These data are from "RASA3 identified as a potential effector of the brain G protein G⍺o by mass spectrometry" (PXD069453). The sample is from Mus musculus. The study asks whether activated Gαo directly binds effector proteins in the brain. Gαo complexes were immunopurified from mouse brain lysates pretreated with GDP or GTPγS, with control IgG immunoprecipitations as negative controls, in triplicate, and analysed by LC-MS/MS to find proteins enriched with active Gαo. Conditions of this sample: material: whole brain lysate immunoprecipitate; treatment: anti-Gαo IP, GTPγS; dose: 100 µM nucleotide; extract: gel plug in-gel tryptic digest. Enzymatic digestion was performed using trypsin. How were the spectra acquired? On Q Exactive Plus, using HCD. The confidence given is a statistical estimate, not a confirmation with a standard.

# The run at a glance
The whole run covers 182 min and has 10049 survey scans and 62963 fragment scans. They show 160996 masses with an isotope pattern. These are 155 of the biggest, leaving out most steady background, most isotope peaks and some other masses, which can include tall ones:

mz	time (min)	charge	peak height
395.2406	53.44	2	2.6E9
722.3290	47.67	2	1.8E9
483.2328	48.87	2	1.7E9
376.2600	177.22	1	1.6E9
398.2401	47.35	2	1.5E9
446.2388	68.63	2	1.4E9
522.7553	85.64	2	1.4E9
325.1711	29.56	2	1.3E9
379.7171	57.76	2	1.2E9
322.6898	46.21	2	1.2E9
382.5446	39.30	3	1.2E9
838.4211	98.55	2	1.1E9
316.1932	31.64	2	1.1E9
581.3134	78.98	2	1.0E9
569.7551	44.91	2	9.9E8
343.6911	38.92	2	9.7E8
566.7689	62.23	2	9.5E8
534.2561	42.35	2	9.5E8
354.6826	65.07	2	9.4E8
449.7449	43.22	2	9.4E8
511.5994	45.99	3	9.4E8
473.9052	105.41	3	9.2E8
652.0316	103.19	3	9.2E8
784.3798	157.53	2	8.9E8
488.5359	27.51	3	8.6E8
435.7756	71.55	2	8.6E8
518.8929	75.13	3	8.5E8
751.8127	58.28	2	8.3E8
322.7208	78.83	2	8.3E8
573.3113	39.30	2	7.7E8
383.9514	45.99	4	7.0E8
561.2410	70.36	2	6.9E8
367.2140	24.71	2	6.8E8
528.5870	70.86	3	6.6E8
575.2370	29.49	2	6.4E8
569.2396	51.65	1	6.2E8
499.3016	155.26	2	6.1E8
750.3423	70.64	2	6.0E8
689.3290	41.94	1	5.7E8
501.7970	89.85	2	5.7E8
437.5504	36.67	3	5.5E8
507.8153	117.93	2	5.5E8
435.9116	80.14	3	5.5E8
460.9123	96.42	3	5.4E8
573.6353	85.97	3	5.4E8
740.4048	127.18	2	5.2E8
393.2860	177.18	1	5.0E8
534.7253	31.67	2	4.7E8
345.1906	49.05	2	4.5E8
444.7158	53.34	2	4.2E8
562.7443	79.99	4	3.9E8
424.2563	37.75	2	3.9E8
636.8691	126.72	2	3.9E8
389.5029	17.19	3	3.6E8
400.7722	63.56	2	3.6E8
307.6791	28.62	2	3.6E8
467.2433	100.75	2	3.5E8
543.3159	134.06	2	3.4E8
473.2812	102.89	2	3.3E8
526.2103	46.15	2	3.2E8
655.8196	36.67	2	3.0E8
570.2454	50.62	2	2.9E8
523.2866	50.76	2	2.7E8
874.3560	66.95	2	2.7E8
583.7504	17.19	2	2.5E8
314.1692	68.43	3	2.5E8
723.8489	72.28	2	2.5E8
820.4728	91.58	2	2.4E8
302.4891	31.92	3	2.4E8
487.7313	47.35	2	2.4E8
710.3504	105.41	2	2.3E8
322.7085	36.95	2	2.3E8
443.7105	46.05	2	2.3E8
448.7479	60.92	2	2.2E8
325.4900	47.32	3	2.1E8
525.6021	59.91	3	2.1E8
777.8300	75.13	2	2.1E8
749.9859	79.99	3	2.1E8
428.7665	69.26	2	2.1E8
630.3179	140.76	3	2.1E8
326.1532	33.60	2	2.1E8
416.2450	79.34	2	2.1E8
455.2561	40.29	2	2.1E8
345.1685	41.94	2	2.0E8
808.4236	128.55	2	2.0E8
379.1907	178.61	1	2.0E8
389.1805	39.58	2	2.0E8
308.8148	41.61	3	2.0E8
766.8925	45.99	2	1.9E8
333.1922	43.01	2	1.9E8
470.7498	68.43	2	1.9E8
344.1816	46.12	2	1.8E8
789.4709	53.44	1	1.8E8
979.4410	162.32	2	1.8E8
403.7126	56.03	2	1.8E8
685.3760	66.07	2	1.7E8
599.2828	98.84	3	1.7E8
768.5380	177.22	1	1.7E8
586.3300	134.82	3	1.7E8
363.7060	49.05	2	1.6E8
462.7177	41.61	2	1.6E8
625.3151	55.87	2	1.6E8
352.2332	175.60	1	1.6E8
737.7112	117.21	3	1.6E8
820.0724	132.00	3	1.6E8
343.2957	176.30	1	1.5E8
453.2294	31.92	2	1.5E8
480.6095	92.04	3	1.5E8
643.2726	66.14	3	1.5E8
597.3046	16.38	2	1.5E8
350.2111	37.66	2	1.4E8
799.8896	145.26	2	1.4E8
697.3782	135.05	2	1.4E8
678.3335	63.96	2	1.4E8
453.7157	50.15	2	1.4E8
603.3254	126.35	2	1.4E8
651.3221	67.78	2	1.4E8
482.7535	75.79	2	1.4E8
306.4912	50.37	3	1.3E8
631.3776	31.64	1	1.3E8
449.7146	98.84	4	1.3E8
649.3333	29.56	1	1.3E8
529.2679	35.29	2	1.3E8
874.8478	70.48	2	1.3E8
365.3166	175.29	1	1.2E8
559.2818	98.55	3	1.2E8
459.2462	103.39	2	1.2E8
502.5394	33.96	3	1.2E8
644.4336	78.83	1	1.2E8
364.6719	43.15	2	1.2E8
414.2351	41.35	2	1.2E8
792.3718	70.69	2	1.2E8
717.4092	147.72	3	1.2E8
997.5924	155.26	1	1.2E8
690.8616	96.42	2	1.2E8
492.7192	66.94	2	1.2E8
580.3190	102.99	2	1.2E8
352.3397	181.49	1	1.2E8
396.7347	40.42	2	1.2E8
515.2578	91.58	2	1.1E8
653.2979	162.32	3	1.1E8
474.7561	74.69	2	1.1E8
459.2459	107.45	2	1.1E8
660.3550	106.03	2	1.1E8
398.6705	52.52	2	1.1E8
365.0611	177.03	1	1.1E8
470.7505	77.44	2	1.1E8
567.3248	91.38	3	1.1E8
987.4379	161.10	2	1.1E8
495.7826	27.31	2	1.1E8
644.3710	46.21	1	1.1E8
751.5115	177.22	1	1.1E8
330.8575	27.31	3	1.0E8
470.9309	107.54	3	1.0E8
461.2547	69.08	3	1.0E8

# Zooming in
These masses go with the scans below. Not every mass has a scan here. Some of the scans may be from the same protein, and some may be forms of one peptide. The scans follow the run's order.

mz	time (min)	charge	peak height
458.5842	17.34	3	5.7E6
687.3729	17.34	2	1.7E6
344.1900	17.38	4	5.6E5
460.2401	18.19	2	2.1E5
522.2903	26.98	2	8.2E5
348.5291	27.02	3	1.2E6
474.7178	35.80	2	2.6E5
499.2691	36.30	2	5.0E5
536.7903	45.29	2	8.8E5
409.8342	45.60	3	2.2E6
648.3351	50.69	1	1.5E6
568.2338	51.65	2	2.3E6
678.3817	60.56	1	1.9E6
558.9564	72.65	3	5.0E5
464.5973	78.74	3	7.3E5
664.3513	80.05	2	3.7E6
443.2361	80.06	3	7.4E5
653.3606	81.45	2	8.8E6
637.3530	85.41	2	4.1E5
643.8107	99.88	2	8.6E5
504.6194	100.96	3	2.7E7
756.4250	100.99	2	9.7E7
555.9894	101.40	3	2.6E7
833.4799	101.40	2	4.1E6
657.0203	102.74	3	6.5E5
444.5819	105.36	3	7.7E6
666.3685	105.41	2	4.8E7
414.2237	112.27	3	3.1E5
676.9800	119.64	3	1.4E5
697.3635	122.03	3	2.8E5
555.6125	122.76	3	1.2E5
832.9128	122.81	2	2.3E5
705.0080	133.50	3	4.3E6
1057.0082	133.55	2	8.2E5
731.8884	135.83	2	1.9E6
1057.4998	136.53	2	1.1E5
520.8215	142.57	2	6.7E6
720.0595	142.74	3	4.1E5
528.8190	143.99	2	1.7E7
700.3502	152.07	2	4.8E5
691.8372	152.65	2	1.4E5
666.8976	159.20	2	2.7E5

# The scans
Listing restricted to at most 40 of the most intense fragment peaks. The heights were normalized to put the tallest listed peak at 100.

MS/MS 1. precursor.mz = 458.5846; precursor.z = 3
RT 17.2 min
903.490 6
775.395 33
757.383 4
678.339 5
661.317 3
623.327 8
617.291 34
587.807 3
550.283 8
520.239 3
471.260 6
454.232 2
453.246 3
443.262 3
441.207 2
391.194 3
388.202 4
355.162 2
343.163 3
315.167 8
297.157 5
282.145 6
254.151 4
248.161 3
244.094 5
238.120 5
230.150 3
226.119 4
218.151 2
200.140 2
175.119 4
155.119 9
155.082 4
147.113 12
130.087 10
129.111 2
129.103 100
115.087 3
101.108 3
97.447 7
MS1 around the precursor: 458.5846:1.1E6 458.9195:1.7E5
Fragment matches: 147.113 -> y1, 248.161 -> y2, 550.283 -> y5, 678.339 -> y6, 775.395 -> y7, 388.202 -> y7(2+), 903.490 -> y8, 587.807 -> y11(2+), 623.327 -> y12(2+), 200.140 -> b2, 315.167 -> b3, 471.260 -> b5, 129.103 -> y1-H2O, 130.087 -> y1-NH3, 230.150 -> y2-H2O, 661.317 -> y6-NH3, 757.383 -> y7-H2O, 297.157 -> b3-H2O, 355.162 -> b4-NH3, 453.246 -> b5-H2O, 454.232 -> b5-NH3, 101.108 -> a1, 443.262 -> a5, 244.094 -> int(ADG), 343.163 -> int(ADGV), 441.207 -> int(PQTN)
Plausible peptides:
#1 KADGVKPQTNSTK | 99%
From: Calcium/calmodulin-dependent protein kinase type II subunit beta (Camk2b, P28652)

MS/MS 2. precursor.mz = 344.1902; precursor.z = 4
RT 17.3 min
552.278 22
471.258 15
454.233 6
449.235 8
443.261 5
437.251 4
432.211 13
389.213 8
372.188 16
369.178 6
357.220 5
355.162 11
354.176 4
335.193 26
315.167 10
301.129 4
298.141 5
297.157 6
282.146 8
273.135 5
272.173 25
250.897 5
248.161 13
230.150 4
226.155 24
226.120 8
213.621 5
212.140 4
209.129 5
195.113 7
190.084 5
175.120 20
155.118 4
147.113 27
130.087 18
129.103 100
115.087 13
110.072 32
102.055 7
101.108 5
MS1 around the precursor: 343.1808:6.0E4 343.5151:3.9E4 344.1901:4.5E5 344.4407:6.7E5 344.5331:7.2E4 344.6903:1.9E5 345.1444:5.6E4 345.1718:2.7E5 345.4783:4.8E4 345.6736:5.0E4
The same neutral mass as scan 1, in a different charge state and at about the same time. Shared peaks include scan 1's b3, b5, y1 and y2.
Fragment matches: 147.113 -> y1, 248.161 -> y2, 335.193 -> y3, 449.235 -> y4, 315.167 -> b3, 372.188 -> b4, 471.258 -> b5, 129.103 -> y1-H2O, 130.087 -> y1-NH3, 230.150 -> y2-H2O, 432.211 -> y4-NH3, 297.157 -> b3-H2O, 298.141 -> b3-NH3, 354.176 -> b4-H2O, 355.162 -> b4-NH3, 454.233 -> b5-NH3, 101.108 -> a1, 443.261 -> a5
Plausible peptides:
#1 KADGVKPQTNSTK | 99%
From: Calcium/calmodulin-dependent protein kinase type II subunit beta (Camk2b, P28652)

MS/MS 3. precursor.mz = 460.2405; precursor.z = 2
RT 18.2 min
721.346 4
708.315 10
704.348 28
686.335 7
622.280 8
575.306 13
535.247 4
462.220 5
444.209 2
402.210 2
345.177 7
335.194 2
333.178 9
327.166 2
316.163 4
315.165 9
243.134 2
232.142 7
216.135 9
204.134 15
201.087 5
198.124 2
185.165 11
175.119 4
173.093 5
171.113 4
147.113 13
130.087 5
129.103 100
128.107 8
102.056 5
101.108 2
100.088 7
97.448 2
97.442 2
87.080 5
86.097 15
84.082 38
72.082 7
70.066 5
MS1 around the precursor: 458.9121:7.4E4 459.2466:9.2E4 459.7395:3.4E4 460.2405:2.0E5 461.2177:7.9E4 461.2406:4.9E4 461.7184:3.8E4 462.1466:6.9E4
Fragment matches: 147.113 -> y1, 204.134 -> y2, 333.178 -> y3, 462.220 -> y4, 575.306 -> y5, 704.348 -> y6, 216.135 -> b2, 345.177 -> b3, 129.103 -> y1-H2O, 130.087 -> y1-NH3, 315.165 -> y3-H2O, 444.209 -> y4-H2O, 686.335 -> y6-H2O, 198.124 -> b2-H2O, 327.166 -> b3-H2O, 84.082 -> K-NH3 immonium, 86.097 -> L/I immonium, 101.108 -> K immonium, 102.056 -> E immonium
Plausible peptides:
#1 SKELEEGK | 99%
From: Neural cell adhesion molecule 2 (Ncam2, O35136)

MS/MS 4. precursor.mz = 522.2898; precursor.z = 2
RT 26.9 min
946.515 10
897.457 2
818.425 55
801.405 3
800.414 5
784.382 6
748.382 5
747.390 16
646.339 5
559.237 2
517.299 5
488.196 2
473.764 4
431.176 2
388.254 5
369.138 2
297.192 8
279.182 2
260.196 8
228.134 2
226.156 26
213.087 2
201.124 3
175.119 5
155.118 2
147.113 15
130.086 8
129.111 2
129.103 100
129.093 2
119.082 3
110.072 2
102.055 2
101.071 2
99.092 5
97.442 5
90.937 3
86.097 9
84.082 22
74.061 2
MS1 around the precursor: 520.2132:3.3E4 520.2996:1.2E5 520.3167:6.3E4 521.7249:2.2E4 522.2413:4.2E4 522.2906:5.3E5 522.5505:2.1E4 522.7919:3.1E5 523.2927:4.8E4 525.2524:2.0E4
Fragment matches: 147.113 -> y1, 260.196 -> y2, 388.254 -> y3, 517.299 -> y4, 646.339 -> y5, 747.390 -> y6, 818.425 -> y7, 946.515 -> y8, 473.764 -> y8(2+), 226.156 -> b2, 297.192 -> b3, 784.382 -> b7, 897.457 -> b8, 129.103 -> y1-H2O, 130.086 -> y1-NH3, 800.414 -> y7-H2O, 801.405 -> y7-NH3, 279.182 -> b3-H2O, 431.176 -> int(ATEE), 488.196 -> int(TEEQ), 74.061 -> T immonium, 84.082 -> K-NH3 immonium, 86.097 -> L/I immonium, 101.071 -> Q immonium, 102.055 -> E immonium
Plausible peptides:
#1 PKATEEQLK | 99%
From: Albumin (ALB, P02769, Bos taurus), a common contaminant

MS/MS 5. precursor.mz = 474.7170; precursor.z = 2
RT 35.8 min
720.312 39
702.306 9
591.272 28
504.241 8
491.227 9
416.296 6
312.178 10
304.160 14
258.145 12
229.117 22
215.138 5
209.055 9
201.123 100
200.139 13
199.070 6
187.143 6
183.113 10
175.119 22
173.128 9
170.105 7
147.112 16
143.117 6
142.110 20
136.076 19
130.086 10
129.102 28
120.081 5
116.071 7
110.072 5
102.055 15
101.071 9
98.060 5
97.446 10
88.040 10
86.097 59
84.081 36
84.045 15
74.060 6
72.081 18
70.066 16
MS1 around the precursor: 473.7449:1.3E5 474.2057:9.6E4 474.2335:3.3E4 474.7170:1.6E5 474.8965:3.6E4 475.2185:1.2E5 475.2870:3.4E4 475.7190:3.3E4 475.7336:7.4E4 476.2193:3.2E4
Fragment matches: 175.119 -> y1, 304.160 -> y2, 504.241 -> y4, 591.272 -> y5, 720.312 -> y6, 229.117 -> b2, 702.306 -> y6-H2O, 88.040 -> a1, 201.123 -> a2, 84.045 -> E-H2O immonium, 86.097 -> L/I immonium, 102.055 -> E immonium
Plausible peptides:
#1 DLESAEER | 99%
From: 26S proteasome non-ATPase regulatory subunit 3 (Psmd3, P14685)

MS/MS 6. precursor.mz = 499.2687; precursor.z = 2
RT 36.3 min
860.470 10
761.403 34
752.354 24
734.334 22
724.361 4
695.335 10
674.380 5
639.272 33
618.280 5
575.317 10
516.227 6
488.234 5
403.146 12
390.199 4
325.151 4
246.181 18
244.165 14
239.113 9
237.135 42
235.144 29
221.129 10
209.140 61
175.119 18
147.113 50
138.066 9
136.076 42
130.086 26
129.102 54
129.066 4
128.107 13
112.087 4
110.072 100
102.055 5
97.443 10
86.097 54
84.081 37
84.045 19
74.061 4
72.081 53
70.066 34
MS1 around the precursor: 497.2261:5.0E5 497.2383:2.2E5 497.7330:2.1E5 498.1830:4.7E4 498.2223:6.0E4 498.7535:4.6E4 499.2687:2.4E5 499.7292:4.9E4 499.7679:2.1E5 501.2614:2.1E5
Fragment matches: 147.113 -> y1, 246.181 -> y2, 761.403 -> y7, 860.470 -> y8, 237.135 -> b2, 639.272 -> b6, 752.354 -> b7, 129.102 -> y1-H2O, 130.086 -> y1-NH3, 209.140 -> a2, 724.361 -> a7, 403.146 -> int(SGEE), 72.081 -> V immonium, 84.045 -> E-H2O immonium, 84.081 -> K-NH3 immonium, 86.097 -> L/I immonium, 102.055 -> E immonium, 110.072 -> H immonium
Plausible peptides:
#1 HVSGEEIVK | 99%
From: Dedicator of cytokinesis protein 3 (Dock3, Q8CIQ7)

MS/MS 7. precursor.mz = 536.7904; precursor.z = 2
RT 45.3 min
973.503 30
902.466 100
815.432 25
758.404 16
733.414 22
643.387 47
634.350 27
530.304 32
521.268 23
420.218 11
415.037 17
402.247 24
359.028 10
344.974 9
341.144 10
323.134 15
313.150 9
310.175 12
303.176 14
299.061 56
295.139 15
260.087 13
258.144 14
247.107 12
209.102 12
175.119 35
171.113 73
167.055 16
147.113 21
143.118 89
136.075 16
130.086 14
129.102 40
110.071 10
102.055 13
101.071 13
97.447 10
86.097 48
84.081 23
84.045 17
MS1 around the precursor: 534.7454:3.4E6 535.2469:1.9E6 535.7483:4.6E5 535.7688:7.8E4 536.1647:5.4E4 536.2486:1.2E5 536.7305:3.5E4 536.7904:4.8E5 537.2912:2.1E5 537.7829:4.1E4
Fragment matches: 175.119 -> y1, 303.176 -> y2, 402.247 -> y3, 530.304 -> y4, 643.387 -> y5, 815.432 -> y7, 902.466 -> y8, 973.503 -> y9, 171.113 -> b2, 258.144 -> b3, 143.118 -> a2, 260.087 -> int(SGD), 84.045 -> Q-NH3 immonium, 86.097 -> L/I immonium, 101.071 -> Q immonium
Plausible peptides:
#1 VASGDLQVQR | 99%
From: Immunoglobulin superfamily member 8 (Igsf8, Q8R366)

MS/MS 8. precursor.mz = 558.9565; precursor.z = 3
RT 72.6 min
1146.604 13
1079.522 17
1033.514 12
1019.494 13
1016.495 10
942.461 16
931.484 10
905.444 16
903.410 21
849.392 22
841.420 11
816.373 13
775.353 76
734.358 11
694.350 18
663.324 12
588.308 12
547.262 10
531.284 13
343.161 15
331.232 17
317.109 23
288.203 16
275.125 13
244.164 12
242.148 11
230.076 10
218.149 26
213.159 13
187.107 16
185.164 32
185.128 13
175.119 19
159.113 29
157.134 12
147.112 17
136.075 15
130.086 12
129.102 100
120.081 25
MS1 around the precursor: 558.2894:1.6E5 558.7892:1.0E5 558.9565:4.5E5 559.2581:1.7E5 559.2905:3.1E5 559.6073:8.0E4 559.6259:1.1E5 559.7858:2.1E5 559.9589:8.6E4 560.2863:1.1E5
Fragment matches: 218.149 -> y2, 331.232 -> y3, 1033.514 -> y9, 1146.604 -> y10, 187.107 -> b2, 1016.495 -> y9-NH3, 159.113 -> a2
Plausible peptides:
#1 VSNDIIQSKEDDIKA | 90%
From: Neural cell adhesion molecule 2 (Ncam2, O35136)

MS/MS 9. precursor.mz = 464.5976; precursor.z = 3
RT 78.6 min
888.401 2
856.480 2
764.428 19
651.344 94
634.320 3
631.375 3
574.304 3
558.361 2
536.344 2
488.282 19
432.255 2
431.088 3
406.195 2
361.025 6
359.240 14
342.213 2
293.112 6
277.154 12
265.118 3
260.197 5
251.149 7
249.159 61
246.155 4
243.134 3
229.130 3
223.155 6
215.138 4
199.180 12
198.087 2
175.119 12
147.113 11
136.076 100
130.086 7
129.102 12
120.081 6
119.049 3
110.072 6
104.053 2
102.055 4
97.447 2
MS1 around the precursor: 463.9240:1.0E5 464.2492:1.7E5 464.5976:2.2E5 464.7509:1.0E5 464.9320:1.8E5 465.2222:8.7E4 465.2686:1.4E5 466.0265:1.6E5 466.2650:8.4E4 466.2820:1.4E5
Fragment matches: 147.113 -> y1, 260.197 -> y2, 536.344 -> y4, 129.102 -> y1-H2O, 130.086 -> y1-NH3, 574.304 -> y9-H2O(2+), 199.180 -> a2, 102.055 -> E immonium, 136.076 -> Y immonium
Plausible peptides:
#1 LIEENEKYILK | 90%
From: Neural cell adhesion molecule 2 (Ncam2, O35136)

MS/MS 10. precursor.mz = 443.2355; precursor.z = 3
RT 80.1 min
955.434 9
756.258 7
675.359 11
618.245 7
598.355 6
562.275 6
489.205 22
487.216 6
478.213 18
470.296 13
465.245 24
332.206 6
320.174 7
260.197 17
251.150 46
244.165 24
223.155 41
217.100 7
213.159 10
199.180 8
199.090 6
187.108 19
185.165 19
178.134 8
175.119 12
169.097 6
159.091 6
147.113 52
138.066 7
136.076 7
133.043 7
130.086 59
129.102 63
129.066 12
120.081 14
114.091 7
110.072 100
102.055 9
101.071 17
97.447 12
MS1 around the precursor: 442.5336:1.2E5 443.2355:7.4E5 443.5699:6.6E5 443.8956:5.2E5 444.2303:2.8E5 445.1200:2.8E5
Fragment matches: 147.113 -> y1, 260.197 -> y2, 244.165 -> y4(2+), 251.150 -> b2, 465.245 -> b4, 478.213 -> b8(2+), 129.102 -> y1-H2O, 130.086 -> y1-NH3, 470.296 -> y4-NH3, 598.355 -> y5-NH3, 332.206 -> b3-H2O, 223.155 -> a2, 185.165 -> int(LV-CO), 213.159 -> int(LV), 101.071 -> Q immonium, 110.072 -> H immonium
Plausible peptides:
#1 HLVDEPQNLIK, carrying a sodium ion in place of a proton (+21.982 Da) at an undetermined site | 90%
From: Albumin (ALB, P02769, Bos taurus), a common contaminant

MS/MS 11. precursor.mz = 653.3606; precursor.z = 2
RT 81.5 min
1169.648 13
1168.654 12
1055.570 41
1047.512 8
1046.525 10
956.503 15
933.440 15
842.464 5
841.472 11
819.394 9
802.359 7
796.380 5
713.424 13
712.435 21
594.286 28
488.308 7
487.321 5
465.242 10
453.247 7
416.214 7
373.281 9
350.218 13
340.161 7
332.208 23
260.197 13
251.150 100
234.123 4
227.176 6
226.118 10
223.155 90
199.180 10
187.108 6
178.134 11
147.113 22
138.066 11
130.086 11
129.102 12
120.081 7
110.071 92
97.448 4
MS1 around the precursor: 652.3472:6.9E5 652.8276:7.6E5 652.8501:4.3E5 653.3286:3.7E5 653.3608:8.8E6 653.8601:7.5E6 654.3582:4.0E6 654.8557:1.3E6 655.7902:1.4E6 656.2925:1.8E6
Against scan 10, this peptide measures about 21.98 Da lighter. Shared peaks include scan 10's b2, b4, y1 and y2.
Fragment matches: 147.113 -> y1, 260.197 -> y2, 373.281 -> y3, 487.321 -> y4, 712.435 -> y6, 841.472 -> y7, 956.503 -> y8, 1055.570 -> y9, 1168.654 -> y10, 251.150 -> b2, 350.218 -> b3, 465.242 -> b4, 594.286 -> b5, 819.394 -> b7, 933.440 -> b8, 1046.525 -> b9, 129.102 -> y1-H2O, 130.086 -> y1-NH3, 332.208 -> b3-H2O, 223.155 -> a2, 199.180 -> int(LI-CO), 226.118 -> int(PQ), 227.176 -> int(LI), 340.161 -> int(PQN), 453.247 -> int(PQNL), 110.071 -> H immonium, 1169.648 -> y10 13C
Plausible peptides:
#1 HLVDEPQNLIK | 99%
From: Albumin (ALB, P02769, Bos taurus), a common contaminant

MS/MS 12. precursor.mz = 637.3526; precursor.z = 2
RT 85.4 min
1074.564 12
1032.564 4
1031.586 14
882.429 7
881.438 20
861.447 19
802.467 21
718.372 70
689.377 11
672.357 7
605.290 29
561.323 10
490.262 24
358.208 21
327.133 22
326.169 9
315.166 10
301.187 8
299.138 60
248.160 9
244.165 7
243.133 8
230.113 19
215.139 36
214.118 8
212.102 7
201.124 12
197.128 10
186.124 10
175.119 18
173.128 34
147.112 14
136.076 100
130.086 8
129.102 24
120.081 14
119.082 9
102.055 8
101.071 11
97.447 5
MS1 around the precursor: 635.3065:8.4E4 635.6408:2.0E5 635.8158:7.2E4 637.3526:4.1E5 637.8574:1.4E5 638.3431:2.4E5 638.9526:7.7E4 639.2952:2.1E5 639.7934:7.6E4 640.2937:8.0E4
Fragment matches: 147.112 -> y1, 248.160 -> y2, 561.323 -> y5, 689.377 -> y6, 802.467 -> y7, 243.133 -> b2, 129.102 -> y1-H2O, 130.086 -> y1-NH3, 672.357 -> y6-NH3, 326.169 -> b3-H2O, 102.055 -> a1, 215.139 -> a2, 101.071 -> Q immonium
Plausible peptides:
#1 EITQLQAEITK | 99%
From: Huntingtin-associated protein 1 (Hap1, O35668)

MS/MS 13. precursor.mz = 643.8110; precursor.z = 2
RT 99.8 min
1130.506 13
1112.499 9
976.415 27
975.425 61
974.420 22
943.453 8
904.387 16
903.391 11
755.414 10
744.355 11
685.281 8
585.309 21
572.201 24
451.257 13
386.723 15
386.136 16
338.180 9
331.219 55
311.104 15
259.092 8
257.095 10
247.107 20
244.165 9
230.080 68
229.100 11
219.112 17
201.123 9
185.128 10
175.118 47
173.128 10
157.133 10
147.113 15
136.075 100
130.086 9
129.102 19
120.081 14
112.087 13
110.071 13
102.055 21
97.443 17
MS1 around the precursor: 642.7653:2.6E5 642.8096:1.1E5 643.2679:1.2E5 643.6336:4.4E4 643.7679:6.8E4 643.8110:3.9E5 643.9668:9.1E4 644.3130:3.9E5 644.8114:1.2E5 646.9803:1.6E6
Fragment matches: 175.118 -> y1, 331.219 -> y2, 386.723 -> y7(2+), 257.095 -> b2, 386.136 -> b3, 572.201 -> b5, 685.281 -> b6, 1112.499 -> b10, 585.309 -> y5-NH3, 755.414 -> y7-NH3, 229.100 -> a2, 102.055 -> E immonium, 112.087 -> R-NH3 immonium
Plausible peptides:
#1 C(pyrocam)LEEGLGVDRR | 75%
From: Excitatory amino acid transporter 4 (Slc1a6, O35544), if the peptide is right

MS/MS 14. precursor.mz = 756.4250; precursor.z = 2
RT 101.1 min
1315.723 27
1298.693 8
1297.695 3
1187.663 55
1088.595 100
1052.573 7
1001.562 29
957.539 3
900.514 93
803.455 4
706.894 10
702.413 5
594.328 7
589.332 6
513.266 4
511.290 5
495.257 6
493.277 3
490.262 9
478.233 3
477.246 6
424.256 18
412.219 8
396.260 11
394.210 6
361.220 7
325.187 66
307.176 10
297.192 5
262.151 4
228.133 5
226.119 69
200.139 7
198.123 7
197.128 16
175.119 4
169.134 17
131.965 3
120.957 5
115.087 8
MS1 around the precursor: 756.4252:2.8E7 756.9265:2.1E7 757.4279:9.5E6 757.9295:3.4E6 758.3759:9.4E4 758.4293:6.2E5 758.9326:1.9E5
Fragment matches: 175.119 -> y1, 262.151 -> y2, 361.220 -> y3, 490.262 -> y4, 589.332 -> y5, 702.413 -> y6, 803.455 -> y7, 900.514 -> y8, 1001.562 -> y9, 1088.595 -> y10, 1187.663 -> y11, 1315.723 -> y12, 706.894 -> y13(2+), 197.128 -> b2, 325.187 -> b3, 424.256 -> b4, 511.290 -> b5, 1298.693 -> y12-NH3, 307.176 -> b3-H2O, 493.277 -> b5-H2O, 169.134 -> a2, 297.192 -> a3, 396.260 -> a4, 198.123 -> int(PQ-CO), 200.139 -> int(QV-CO), 226.119 -> int(PQ), 228.133 -> int(QV), 412.219 -> int(PQVS), 513.266 -> int(PQVST)
Plausible peptides:
#1 VPQVSTPTLVEVSR | 99%
From: Albumin (ALB, P02769, Bos taurus), a common contaminant

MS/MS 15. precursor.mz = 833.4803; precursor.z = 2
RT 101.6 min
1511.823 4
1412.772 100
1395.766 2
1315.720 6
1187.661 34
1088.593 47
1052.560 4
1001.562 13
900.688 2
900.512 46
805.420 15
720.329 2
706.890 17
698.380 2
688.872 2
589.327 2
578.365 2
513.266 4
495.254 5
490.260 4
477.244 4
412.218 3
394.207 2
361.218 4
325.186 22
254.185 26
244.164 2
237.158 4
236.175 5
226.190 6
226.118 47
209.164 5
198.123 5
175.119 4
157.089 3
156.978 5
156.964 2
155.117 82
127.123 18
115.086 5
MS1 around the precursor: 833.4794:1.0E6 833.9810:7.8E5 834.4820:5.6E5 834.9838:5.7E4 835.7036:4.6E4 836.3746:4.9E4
Compared with scan 14, the neutral mass is about 154.11 Da heavier. The peaks in common include that scan's y4, y5, y8, y9, y10, y11, y12 and y13(2+). Moved by the same mass: scan 14's b4 to 578.365 (b5 here).
Fragment matches: 175.119 -> y1, 361.218 -> y3, 490.260 -> y4, 589.327 -> y5, 900.512 -> y8, 1001.562 -> y9, 1088.593 -> y10, 1187.661 -> y11, 1315.720 -> y12, 1412.772 -> y13, 706.890 -> y13(2+), 155.117 -> b1, 254.185 -> b2, 578.365 -> b5, 698.380 -> y13-NH3(2+), 236.175 -> b2-H2O, 237.158 -> b2-NH3, 127.123 -> a1, 226.190 -> a2, 198.123 -> int(PQ-CO), 226.118 -> int(PQ), 325.186 -> int(VPQ), 412.218 -> int(PQVS), 513.266 -> int(PQVST)
Plausible peptides:
#1 (+26)-KVPQVSTPTLVEVSR | 90%
From: Albumin (ALB, P02769, Bos taurus), a common contaminant

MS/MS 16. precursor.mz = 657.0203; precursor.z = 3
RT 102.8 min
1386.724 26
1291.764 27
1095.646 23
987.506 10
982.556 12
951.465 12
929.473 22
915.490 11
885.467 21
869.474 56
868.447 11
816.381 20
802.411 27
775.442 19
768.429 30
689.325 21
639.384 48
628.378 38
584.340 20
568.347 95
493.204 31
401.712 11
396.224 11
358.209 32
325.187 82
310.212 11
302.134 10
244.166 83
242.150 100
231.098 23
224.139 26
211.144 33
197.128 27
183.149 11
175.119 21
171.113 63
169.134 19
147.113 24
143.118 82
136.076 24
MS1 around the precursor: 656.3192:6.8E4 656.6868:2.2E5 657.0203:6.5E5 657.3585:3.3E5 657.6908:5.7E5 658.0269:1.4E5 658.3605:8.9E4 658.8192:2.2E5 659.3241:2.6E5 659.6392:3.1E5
Fragment matches: no assignments
Plausible peptides: none found

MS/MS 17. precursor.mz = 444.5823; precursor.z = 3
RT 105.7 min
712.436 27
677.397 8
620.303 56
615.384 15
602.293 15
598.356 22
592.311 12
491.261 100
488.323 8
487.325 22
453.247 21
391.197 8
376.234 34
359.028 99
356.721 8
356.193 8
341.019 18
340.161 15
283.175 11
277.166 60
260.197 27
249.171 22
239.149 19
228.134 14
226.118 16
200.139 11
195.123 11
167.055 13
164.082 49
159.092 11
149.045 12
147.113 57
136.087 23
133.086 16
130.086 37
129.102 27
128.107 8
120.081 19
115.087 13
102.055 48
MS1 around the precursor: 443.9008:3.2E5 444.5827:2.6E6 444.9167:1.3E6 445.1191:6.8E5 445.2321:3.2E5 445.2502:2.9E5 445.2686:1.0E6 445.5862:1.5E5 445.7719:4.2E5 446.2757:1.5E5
Compared with scan 11, this peptide measures about 26.02 Da heavier. Shared peaks include that scan's y1, y2, y4 and y6. Moved by the same mass: that scan's b2 to 277.166, b3 to 376.234, b4 to 491.261, b5 to 620.303.
Fragment matches: 147.113 -> y1, 260.197 -> y2, 487.325 -> y4, 615.384 -> y5, 712.436 -> y6, 356.721 -> y6(2+), 164.082 -> b1, 277.166 -> b2, 376.234 -> b3, 491.261 -> b4, 620.303 -> b5, 129.102 -> y1-H2O, 130.086 -> y1-NH3, 598.356 -> y5-NH3, 602.293 -> b5-H2O, 136.087 -> a1, 249.171 -> a2, 592.311 -> a5, 200.139 -> int(NL-CO), 226.118 -> int(PQ), 228.134 -> int(NL), 340.161 -> int(PQN), 356.193 -> int(QNL), 453.247 -> int(PQNL), 102.055 -> E immonium
Plausible peptides:
#1 (+26)-HLVDEPQNLIK | 90%
From: Albumin (ALB, P02769, Bos taurus), a common contaminant

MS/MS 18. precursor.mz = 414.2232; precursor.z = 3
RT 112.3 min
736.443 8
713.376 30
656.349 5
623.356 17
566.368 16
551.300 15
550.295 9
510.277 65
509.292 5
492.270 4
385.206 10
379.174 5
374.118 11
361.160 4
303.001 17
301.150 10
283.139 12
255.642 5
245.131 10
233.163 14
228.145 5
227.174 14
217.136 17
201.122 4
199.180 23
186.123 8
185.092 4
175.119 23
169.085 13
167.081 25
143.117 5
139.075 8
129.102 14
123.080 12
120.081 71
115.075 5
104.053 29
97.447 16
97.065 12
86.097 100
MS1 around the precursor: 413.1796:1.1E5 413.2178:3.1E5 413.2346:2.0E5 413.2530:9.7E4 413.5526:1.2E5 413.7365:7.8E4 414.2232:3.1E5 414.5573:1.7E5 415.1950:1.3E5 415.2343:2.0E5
Fragment matches: 175.119 -> y1, 510.277 -> y4, 255.642 -> y4(2+), 623.356 -> y5, 736.443 -> y6, 492.270 -> y4-H2O, 374.118 -> b3-H2O, 713.376 -> b6-H2O, 199.180 -> int(LL-CO), 217.136 -> int(ML-CO), 227.174 -> int(LL), 245.131 -> int(ML), 86.097 -> L/I immonium, 104.053 -> M immonium
Plausible peptides:
#1 EMMLLLPTHR | 90%
From: Dedicator of cytokinesis protein 3 (Dock3, Q8CIQ7)

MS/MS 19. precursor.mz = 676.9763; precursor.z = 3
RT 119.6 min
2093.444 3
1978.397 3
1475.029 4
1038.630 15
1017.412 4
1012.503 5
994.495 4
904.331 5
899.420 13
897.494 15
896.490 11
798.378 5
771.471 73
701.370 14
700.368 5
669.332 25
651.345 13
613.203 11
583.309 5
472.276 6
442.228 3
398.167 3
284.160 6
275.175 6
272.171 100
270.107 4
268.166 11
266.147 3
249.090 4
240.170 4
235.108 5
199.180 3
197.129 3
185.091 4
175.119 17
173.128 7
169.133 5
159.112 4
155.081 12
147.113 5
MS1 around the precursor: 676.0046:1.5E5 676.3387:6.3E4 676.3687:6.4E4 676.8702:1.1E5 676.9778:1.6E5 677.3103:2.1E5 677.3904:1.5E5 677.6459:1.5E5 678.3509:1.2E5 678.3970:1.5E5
Fragment matches: 175.119 -> y1, 272.171 -> y2, 669.332 -> y6, 798.378 -> y7, 899.420 -> y8, 1012.503 -> y9, 249.090 -> b2, 613.203 -> b5, 904.331 -> b7, 1017.412 -> b8, 994.495 -> y9-H2O, 185.091 -> b2-CH4SO, 398.167 -> int(PNAD)
Plausible peptides:
#1 TM(ox)GFC(cam)YQILTEPNADPR | 99%
From: Importin-7 (Ipo7, Q9EPL8)

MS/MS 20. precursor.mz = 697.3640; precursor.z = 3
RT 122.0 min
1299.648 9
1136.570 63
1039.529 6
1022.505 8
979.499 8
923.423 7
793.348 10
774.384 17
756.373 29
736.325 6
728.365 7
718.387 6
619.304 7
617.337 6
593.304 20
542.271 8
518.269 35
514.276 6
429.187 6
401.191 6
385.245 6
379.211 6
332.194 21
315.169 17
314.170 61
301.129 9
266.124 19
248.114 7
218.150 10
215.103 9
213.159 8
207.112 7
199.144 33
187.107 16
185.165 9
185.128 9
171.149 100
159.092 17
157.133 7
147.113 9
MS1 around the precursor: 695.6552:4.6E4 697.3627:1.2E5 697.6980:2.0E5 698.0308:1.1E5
Fragment matches: 147.113 -> y1, 218.150 -> y2, 332.194 -> y3, 518.269 -> y4, 617.337 -> y5, 718.387 -> y6, 1039.529 -> y9, 1136.570 -> y10, 1299.648 -> y11, 199.144 -> b2, 314.170 -> b3, 315.169 -> y3-NH3, 1022.505 -> y9-NH3, 728.365 -> b14-H2O(2+), 171.149 -> a2, 185.165 -> int(VI-CO), 187.107 -> int(VD-CO), 213.159 -> int(VI), 215.103 -> int(VD), 266.124 -> int(GAH), 301.129 -> int(HY), 379.211 -> int(IGAH), 429.187 -> int(GAHY), 619.304 -> int(PGTYTV), 159.092 -> W immonium
Plausible peptides:
#1 VVDVIGAHYPGTYTVWNAK | 99%
From: Galactocerebrosidase (Galc, P54818)

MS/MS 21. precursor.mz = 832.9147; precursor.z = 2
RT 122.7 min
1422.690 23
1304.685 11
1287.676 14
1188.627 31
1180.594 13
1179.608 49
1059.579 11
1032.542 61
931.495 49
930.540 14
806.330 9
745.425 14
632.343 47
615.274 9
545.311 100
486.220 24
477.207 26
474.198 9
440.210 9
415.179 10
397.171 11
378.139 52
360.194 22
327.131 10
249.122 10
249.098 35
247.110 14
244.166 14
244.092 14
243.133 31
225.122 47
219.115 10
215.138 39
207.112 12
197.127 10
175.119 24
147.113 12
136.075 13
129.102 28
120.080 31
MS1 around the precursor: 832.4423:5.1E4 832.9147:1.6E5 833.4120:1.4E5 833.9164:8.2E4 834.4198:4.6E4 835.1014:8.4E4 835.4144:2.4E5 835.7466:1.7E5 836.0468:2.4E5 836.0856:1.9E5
Fragment matches: 175.119 -> y1, 930.540 -> y9, 1059.579 -> y10, 1188.627 -> y11, 1287.676 -> y12, 249.098 -> b2, 378.139 -> b3, 477.207 -> b4, 806.330 -> b7
Plausible peptides:
#1 (pyro)-QHEVEEAANILTATR | 99%
From: Arf-GAP with coiled-coil, ANK repeat and PH domain-containing protein 2 (Acap2, Q6ZQK5)

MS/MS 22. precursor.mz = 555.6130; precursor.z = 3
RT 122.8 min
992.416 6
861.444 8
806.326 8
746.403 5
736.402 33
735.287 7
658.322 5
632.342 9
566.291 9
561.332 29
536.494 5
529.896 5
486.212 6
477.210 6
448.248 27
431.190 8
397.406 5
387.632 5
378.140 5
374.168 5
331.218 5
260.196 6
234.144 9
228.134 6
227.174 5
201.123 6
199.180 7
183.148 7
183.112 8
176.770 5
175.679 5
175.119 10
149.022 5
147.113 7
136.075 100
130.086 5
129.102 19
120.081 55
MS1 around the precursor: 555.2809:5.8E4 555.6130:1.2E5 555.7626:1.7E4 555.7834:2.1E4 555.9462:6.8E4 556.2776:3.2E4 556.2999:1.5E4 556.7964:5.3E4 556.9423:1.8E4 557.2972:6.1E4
The same neutral mass as scan 21, at another charge and at about the same time. Recurring here: scan 21's b3, b4, b7 and y1.
Fragment matches: 175.119 -> y1, 448.248 -> y4, 561.332 -> y5, 378.140 -> b3, 477.210 -> b4, 735.287 -> b6, 806.326 -> b7
Plausible peptides:
#1 (pyro)-QHEVEEAANILTATR | 99%
From: Arf-GAP with coiled-coil, ANK repeat and PH domain-containing protein 2 (Acap2, Q6ZQK5)

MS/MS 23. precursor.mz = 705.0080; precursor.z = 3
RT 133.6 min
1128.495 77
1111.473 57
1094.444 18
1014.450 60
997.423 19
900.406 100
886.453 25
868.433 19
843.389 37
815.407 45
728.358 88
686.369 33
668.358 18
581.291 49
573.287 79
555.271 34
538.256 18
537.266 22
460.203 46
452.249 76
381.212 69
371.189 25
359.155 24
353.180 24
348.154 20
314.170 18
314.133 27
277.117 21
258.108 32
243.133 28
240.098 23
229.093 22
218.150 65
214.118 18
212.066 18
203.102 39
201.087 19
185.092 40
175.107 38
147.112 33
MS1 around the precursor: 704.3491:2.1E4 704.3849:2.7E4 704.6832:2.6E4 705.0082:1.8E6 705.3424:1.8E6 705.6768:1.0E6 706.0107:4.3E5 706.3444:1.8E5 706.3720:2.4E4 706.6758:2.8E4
Fragment matches: 147.112 -> y1, 218.150 -> y2, 381.212 -> y3, 452.249 -> y4, 581.291 -> y5, 728.358 -> y6, 843.389 -> y7, 900.406 -> y8, 1014.450 -> y9, 1128.495 -> y10, 203.102 -> b2, 460.203 -> b4, 573.287 -> b5, 686.369 -> b6, 815.407 -> b7, 886.453 -> b8, 997.423 -> y9-NH3, 1111.473 -> y10-NH3, 185.092 -> b2-H2O, 314.133 -> b3-H2O, 555.271 -> b5-H2O, 668.358 -> b6-H2O, 868.433 -> b8-H2O, 175.107 -> a2, 201.087 -> int(EA), 214.118 -> int(VN), 229.093 -> int(NN), 240.098 -> int(EQ-H2O), 243.133 -> int(IE), 258.108 -> int(EQ), 277.117 -> int(FE), 314.170 -> int(IEA), 348.154 -> int(FEA), 353.180 -> int(EQL-H2O), 359.155 -> int(TEQ), 371.189 -> int(EQL)
Plausible peptides:
#1 TTEQLIEAVNNGDFEAYAK | 99%
From: Calcium/calmodulin-dependent protein kinase type II subunit beta (Camk2b, P28652)

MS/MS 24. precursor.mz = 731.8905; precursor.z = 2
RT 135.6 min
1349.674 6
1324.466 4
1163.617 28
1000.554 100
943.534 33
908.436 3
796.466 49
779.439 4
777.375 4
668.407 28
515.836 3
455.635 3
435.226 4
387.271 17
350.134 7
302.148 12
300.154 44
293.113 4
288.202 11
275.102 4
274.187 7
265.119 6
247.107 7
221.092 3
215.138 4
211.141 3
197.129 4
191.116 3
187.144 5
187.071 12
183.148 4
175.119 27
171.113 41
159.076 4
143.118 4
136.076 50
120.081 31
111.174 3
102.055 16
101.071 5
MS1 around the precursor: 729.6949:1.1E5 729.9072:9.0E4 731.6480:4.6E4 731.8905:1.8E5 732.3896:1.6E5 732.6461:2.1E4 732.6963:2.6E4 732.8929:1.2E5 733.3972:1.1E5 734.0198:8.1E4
Fragment matches: 175.119 -> y1, 274.187 -> y2, 387.271 -> y3, 668.407 -> y6, 796.466 -> y7, 943.534 -> y8, 1000.554 -> y9, 1163.617 -> y10, 1349.674 -> y12, 171.113 -> b2, 300.154 -> b3, 779.439 -> y7-NH3, 143.118 -> a2, 159.076 -> int(GE-CO), 187.071 -> int(GE), 221.092 -> int(YG), 265.119 -> int(EY-CO), 275.102 -> int(EY-H2O), 293.113 -> int(EY), 350.134 -> int(GEY), 101.071 -> Q immonium, 102.055 -> E immonium, 120.081 -> F immonium, 136.076 -> Y immonium
Plausible peptides:
#1 LGEYGFQN(-nh3)AILVR | 35%
#2 LGEYGFQN(-nh3)ALIVR | 35%
From: Albumin (ALB, P02769, Bos taurus), a common contaminant, if the peptide is right

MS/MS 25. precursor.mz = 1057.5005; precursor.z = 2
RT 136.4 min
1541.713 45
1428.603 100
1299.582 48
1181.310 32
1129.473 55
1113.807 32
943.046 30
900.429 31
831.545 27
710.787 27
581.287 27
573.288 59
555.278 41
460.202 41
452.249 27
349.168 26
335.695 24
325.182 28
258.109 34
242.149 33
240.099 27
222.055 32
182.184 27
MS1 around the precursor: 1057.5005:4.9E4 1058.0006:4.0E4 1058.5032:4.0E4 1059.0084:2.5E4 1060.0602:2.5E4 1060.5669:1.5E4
Compared with scan 23, this peptide measures about 0.98 Da heavier. The peaks in common include scan 23's b4, b5, y4 and y5. Moved by the same mass: scan 23's y10 to 1129.473.
Fragment matches: 452.249 -> y4, 581.287 -> y5, 1129.473 -> y10, 1299.582 -> y12, 1428.603 -> y13, 1541.713 -> y14, 460.202 -> b4, 573.288 -> b5, 555.278 -> b5-H2O, 240.099 -> int(EQ-H2O), 242.149 -> int(QL), 258.109 -> int(EQ)
Plausible peptides:
#1 TTEQLIEAVNN(deam)GDFEAYAK | 70%
#2 TTEQLIEAVN(deam)NGDFEAYAK | 20%
From: Calcium/calmodulin-dependent protein kinase type II subunit beta (Camk2b, P28652)

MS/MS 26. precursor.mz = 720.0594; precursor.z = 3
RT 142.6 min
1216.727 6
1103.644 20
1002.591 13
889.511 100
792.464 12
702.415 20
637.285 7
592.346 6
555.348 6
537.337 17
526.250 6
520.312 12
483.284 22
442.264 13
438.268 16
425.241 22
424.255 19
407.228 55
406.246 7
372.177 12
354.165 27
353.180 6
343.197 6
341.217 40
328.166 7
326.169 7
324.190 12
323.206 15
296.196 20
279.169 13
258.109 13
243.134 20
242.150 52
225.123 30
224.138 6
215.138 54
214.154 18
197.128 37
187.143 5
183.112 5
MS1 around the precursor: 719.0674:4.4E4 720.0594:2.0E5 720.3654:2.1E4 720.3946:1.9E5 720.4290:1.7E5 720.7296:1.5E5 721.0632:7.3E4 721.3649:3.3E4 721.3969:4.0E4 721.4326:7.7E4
Fragment matches: 407.228 -> y3, 592.346 -> y5, 792.464 -> y7, 889.511 -> y8, 1002.591 -> y9, 1103.644 -> y10, 1216.727 -> y11, 243.134 -> b2, 372.177 -> b3, 225.123 -> b2-H2O, 354.165 -> b3-H2O, 215.138 -> a2, 214.154 -> int(LQ-CO), 242.150 -> int(LQ), 258.109 -> int(QE)
Plausible peptides:
#1 ELELQEAELTLPSLGKPYK | 99%
From: Excitatory amino acid transporter 4 (Slc1a6, O35544)

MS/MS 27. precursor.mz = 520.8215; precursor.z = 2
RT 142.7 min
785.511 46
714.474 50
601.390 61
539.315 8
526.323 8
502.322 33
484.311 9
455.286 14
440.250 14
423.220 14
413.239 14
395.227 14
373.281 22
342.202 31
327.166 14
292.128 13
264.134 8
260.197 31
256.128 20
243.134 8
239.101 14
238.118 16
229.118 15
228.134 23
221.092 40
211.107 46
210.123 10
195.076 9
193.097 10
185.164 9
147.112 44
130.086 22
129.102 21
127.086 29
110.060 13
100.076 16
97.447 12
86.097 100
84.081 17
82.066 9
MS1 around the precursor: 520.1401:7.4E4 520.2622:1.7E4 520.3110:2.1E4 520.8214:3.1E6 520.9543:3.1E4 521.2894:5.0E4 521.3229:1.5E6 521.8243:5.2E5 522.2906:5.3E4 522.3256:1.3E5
Fragment matches: 147.112 -> y1, 260.197 -> y2, 373.281 -> y3, 502.322 -> y4, 601.390 -> y5, 714.474 -> y6, 785.511 -> y7, 256.128 -> b2, 327.166 -> b3, 440.250 -> b4, 539.315 -> b5, 129.102 -> y1-H2O, 130.086 -> y1-NH3, 484.311 -> y4-H2O, 238.118 -> b2-H2O, 239.101 -> b2-NH3, 423.220 -> b4-NH3, 127.086 -> a1, 228.134 -> a2, 211.107 -> int(VE-H2O), 229.118 -> int(VE), 243.134 -> int(EL), 342.202 -> int(LVE), 413.239 -> int(ALVE), 455.286 -> int(LVEL), 84.081 -> K-NH3 immonium, 86.097 -> L/I immonium
Plausible peptides:
#1 (+26)-QTALVELLK | 90%
From: Albumin (ALB, P02769, Bos taurus), a common contaminant

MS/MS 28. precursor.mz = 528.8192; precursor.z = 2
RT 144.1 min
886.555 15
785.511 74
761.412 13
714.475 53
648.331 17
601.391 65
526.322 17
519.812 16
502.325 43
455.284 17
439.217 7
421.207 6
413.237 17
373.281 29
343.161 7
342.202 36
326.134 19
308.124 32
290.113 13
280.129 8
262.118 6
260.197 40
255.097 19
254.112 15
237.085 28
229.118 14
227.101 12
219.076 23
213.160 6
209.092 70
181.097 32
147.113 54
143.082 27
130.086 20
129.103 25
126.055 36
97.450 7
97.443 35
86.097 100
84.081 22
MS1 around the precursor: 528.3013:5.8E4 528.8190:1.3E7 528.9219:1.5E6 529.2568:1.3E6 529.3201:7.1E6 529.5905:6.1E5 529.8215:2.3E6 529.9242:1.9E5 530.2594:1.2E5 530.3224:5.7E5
Against scan 27, the neutral mass is about 16.00 Da heavier. Shared peaks include scan 27's y1, y2, y3, y4, y5, y6 and y7. Shifted by that mass: that scan's b3 to 343.161.
Fragment matches: 147.113 -> y1, 260.197 -> y2, 373.281 -> y3, 502.325 -> y4, 601.391 -> y5, 714.475 -> y6, 785.511 -> y7, 886.555 -> y8, 343.161 -> b3, 129.103 -> y1-H2O, 130.086 -> y1-NH3, 254.112 -> b2-H2O, 255.097 -> b2-NH3, 326.134 -> b3-NH3, 439.217 -> b4-NH3, 143.082 -> a1, 519.812 -> precursor-H2O(2+), 213.160 -> int(LV), 229.118 -> int(VE), 342.202 -> int(LVE), 413.237 -> int(ALVE), 455.284 -> int(LVEL), 84.081 -> K-NH3 immonium, 86.097 -> L/I immonium
Plausible peptides:
#1 (ac)-QTALVELLK | 70%
From: Albumin (ALB, P02769, Bos taurus), a common contaminant, if the peptide is right

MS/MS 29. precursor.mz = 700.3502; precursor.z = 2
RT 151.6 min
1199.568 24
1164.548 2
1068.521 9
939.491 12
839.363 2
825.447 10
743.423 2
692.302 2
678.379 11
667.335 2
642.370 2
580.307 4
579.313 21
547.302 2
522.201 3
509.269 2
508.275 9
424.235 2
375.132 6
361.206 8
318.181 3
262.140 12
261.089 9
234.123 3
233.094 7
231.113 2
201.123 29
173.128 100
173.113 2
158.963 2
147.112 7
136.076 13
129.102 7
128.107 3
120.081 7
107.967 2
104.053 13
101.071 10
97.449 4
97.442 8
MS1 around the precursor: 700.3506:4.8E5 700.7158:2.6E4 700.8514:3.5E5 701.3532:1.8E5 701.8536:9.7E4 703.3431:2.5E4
Fragment matches: 147.112 -> y1, 262.140 -> y2, 361.206 -> y3, 508.275 -> y4, 579.313 -> y5, 678.379 -> y6, 825.447 -> y7, 939.491 -> y8, 1199.568 -> y10, 201.123 -> b2, 129.102 -> y1-H2O, 173.128 -> a2, 231.113 -> int(VM), 233.094 -> int(ME-CO), 261.089 -> int(ME), 318.181 -> int(FVA), 375.132 -> int(MEN), 522.201 -> int(MENF), 104.053 -> M immonium, 120.081 -> F immonium
Plausible peptides:
#1 TVMENFVAFVDK | 99%
From: Albumin (ALB, P02769, Bos taurus), a common contaminant

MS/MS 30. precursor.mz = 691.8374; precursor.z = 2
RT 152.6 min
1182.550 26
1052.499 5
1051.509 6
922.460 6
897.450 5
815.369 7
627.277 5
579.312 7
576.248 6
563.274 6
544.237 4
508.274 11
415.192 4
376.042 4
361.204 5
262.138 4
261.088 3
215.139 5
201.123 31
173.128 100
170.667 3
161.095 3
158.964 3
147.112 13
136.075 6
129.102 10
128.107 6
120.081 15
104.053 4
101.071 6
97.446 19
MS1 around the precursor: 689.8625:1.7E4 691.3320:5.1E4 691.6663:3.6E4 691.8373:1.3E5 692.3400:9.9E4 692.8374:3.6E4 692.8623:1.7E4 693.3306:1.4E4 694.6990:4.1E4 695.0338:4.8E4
Against scan 29, the neutral mass is about 17.03 Da lighter. Recurring here: scan 29's b2, y1, y2, y3, y4 and y5. Moved by the same mass: that scan's y8 to 922.460, y10 to 1182.550.
Fragment matches: 147.112 -> y1, 262.138 -> y2, 361.204 -> y3, 508.274 -> y4, 579.312 -> y5, 922.460 -> y8, 1051.509 -> y9, 1182.550 -> y10, 201.123 -> b2, 129.102 -> y1-H2O, 173.128 -> a2, 261.088 -> int(ME), 104.053 -> M immonium, 120.081 -> F immonium
Plausible peptides:
#1 TVMEN(-nh3)FVAFVDK | 70%
From: Albumin (ALB, P02769, Bos taurus), a common contaminant, if the peptide is right

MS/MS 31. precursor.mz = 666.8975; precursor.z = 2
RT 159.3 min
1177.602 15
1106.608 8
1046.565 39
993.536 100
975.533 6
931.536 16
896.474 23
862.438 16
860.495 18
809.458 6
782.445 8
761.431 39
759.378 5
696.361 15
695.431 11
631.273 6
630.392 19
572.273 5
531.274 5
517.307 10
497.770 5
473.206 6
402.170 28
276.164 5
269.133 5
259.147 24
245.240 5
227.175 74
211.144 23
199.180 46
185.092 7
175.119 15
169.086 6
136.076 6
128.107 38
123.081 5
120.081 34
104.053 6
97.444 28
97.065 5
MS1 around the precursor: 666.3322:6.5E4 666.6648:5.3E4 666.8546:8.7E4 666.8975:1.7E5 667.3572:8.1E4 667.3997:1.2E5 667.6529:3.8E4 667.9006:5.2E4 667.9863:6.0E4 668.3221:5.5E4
Fragment matches: 175.119 -> y1, 696.361 -> y6, 809.458 -> y7, 896.474 -> y8, 993.536 -> y9, 1106.608 -> y10, 227.175 -> b2, 975.533 -> y9-H2O, 199.180 -> a2, 185.092 -> int(PS), 211.144 -> int(LP), 120.081 -> F immonium
Plausible peptides:
#1 ILLPSLSSFISR | 99%
From: Guided entry of tail-anchored proteins factor 1 (Get1, Q8K0D7)

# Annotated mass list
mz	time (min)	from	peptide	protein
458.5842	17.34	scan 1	KADGVKPQTNSTK	Camk2b
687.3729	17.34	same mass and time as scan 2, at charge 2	KADGVKPQTNSTK	Camk2b
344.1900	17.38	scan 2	KADGVKPQTNSTK	Camk2b
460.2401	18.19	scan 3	SKELEEGK	Ncam2
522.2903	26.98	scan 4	PKATEEQLK	ALB of Bos taurus, a contaminant
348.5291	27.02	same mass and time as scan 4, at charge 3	PKATEEQLK	ALB of Bos taurus, a contaminant
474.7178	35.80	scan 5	DLESAEER	Psmd3
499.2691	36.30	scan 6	HVSGEEIVK	Dock3
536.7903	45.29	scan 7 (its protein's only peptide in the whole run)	VASGDLQVQR	Igsf8 (rests on one peptide)
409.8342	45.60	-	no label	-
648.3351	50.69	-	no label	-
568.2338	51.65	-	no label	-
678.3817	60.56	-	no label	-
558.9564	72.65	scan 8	VSNDIIQSKEDDIKA	Ncam2
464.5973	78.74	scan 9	LIEENEKYILK	Ncam2
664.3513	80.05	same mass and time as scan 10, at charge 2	HLVDEPQNLIK and a sodium ion in place of a proton (+21.982 Da), position not fixed by the fragments	ALB of Bos taurus, a contaminant
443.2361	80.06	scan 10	HLVDEPQNLIK, carrying a sodium ion in place of a proton (+21.982 Da) at an undetermined site	ALB of Bos taurus, a contaminant
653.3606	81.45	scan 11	HLVDEPQNLIK	ALB of Bos taurus, a contaminant
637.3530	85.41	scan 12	EITQLQAEITK	Hap1
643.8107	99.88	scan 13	C(pyrocam)LEEGLGVDRR (uncertain)	Slc1a6, if the peptide is right
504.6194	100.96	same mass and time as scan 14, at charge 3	VPQVSTPTLVEVSR	ALB of Bos taurus, a contaminant
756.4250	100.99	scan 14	VPQVSTPTLVEVSR	ALB of Bos taurus, a contaminant
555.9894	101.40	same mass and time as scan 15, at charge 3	(+26)-KVPQVSTPTLVEVSR	ALB of Bos taurus, a contaminant
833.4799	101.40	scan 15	(+26)-KVPQVSTPTLVEVSR	ALB of Bos taurus, a contaminant
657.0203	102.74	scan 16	no label	-
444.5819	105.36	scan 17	(+26)-HLVDEPQNLIK	ALB of Bos taurus, a contaminant
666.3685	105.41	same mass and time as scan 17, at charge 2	(+26)-HLVDEPQNLIK	ALB of Bos taurus, a contaminant
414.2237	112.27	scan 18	EMMLLLPTHR	Dock3
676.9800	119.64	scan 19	TM(ox)GFC(cam)YQILTEPNADPR	Ipo7
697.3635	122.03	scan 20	VVDVIGAHYPGTYTVWNAK	Galc
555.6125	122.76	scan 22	(pyro)-QHEVEEAANILTATR	Acap2
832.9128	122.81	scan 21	(pyro)-QHEVEEAANILTATR	Acap2
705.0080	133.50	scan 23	TTEQLIEAVNNGDFEAYAK	Camk2b
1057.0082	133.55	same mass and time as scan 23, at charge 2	TTEQLIEAVNNGDFEAYAK	Camk2b
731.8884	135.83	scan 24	LGEYGFQN(-nh3)AILVR (only a guess)	ALB of Bos taurus, a contaminant, if the peptide is right
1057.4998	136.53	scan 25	TTEQLIEAVNN(deam)GDFEAYAK (site uncertain)	Camk2b
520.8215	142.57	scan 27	(+26)-QTALVELLK	ALB of Bos taurus, a contaminant
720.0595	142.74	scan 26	ELELQEAELTLPSLGKPYK	Slc1a6
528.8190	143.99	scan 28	(ac)-QTALVELLK (uncertain)	ALB of Bos taurus, a contaminant, if the peptide is right
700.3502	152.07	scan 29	TVMENFVAFVDK	ALB of Bos taurus, a contaminant
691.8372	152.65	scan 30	TVMEN(-nh3)FVAFVDK (uncertain)	ALB of Bos taurus, a contaminant, if the peptide is right
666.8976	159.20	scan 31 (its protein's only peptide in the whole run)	ILLPSLSSFISR	Get1 (rests on one peptide)

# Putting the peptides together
- Scans 1, 2, 23 and 25: 2 peptides of Calcium/calmodulin-dependent protein kinase type II subunit beta (Camk2b, P28652). These scans cover residues 348-360 and 417-435 of its 542 residues.
- Scans 3, 8 and 9: 3 peptides of Neural cell adhesion molecule 2 (Ncam2, O35136). These scans cover residues 250-260, 750-757 and 823-837 of its 837 residues.
- Scans 4, 10, 11, 14, 15, 17, 27 and 29: 6 peptides of Albumin (ALB, P02769, Bos taurus), a common contaminant. These scans cover residues 402-412, 437-451, 549-557 and 560-580 of its 607 residues. Scans 24, 28 and 30 may belong here too.
- Scans 6 and 18: 2 peptides of Dedicator of cytokinesis protein 3 (Dock3, Q8CIQ7). These scans cover residues 630-638 and 1775-1784 of its 2027 residues.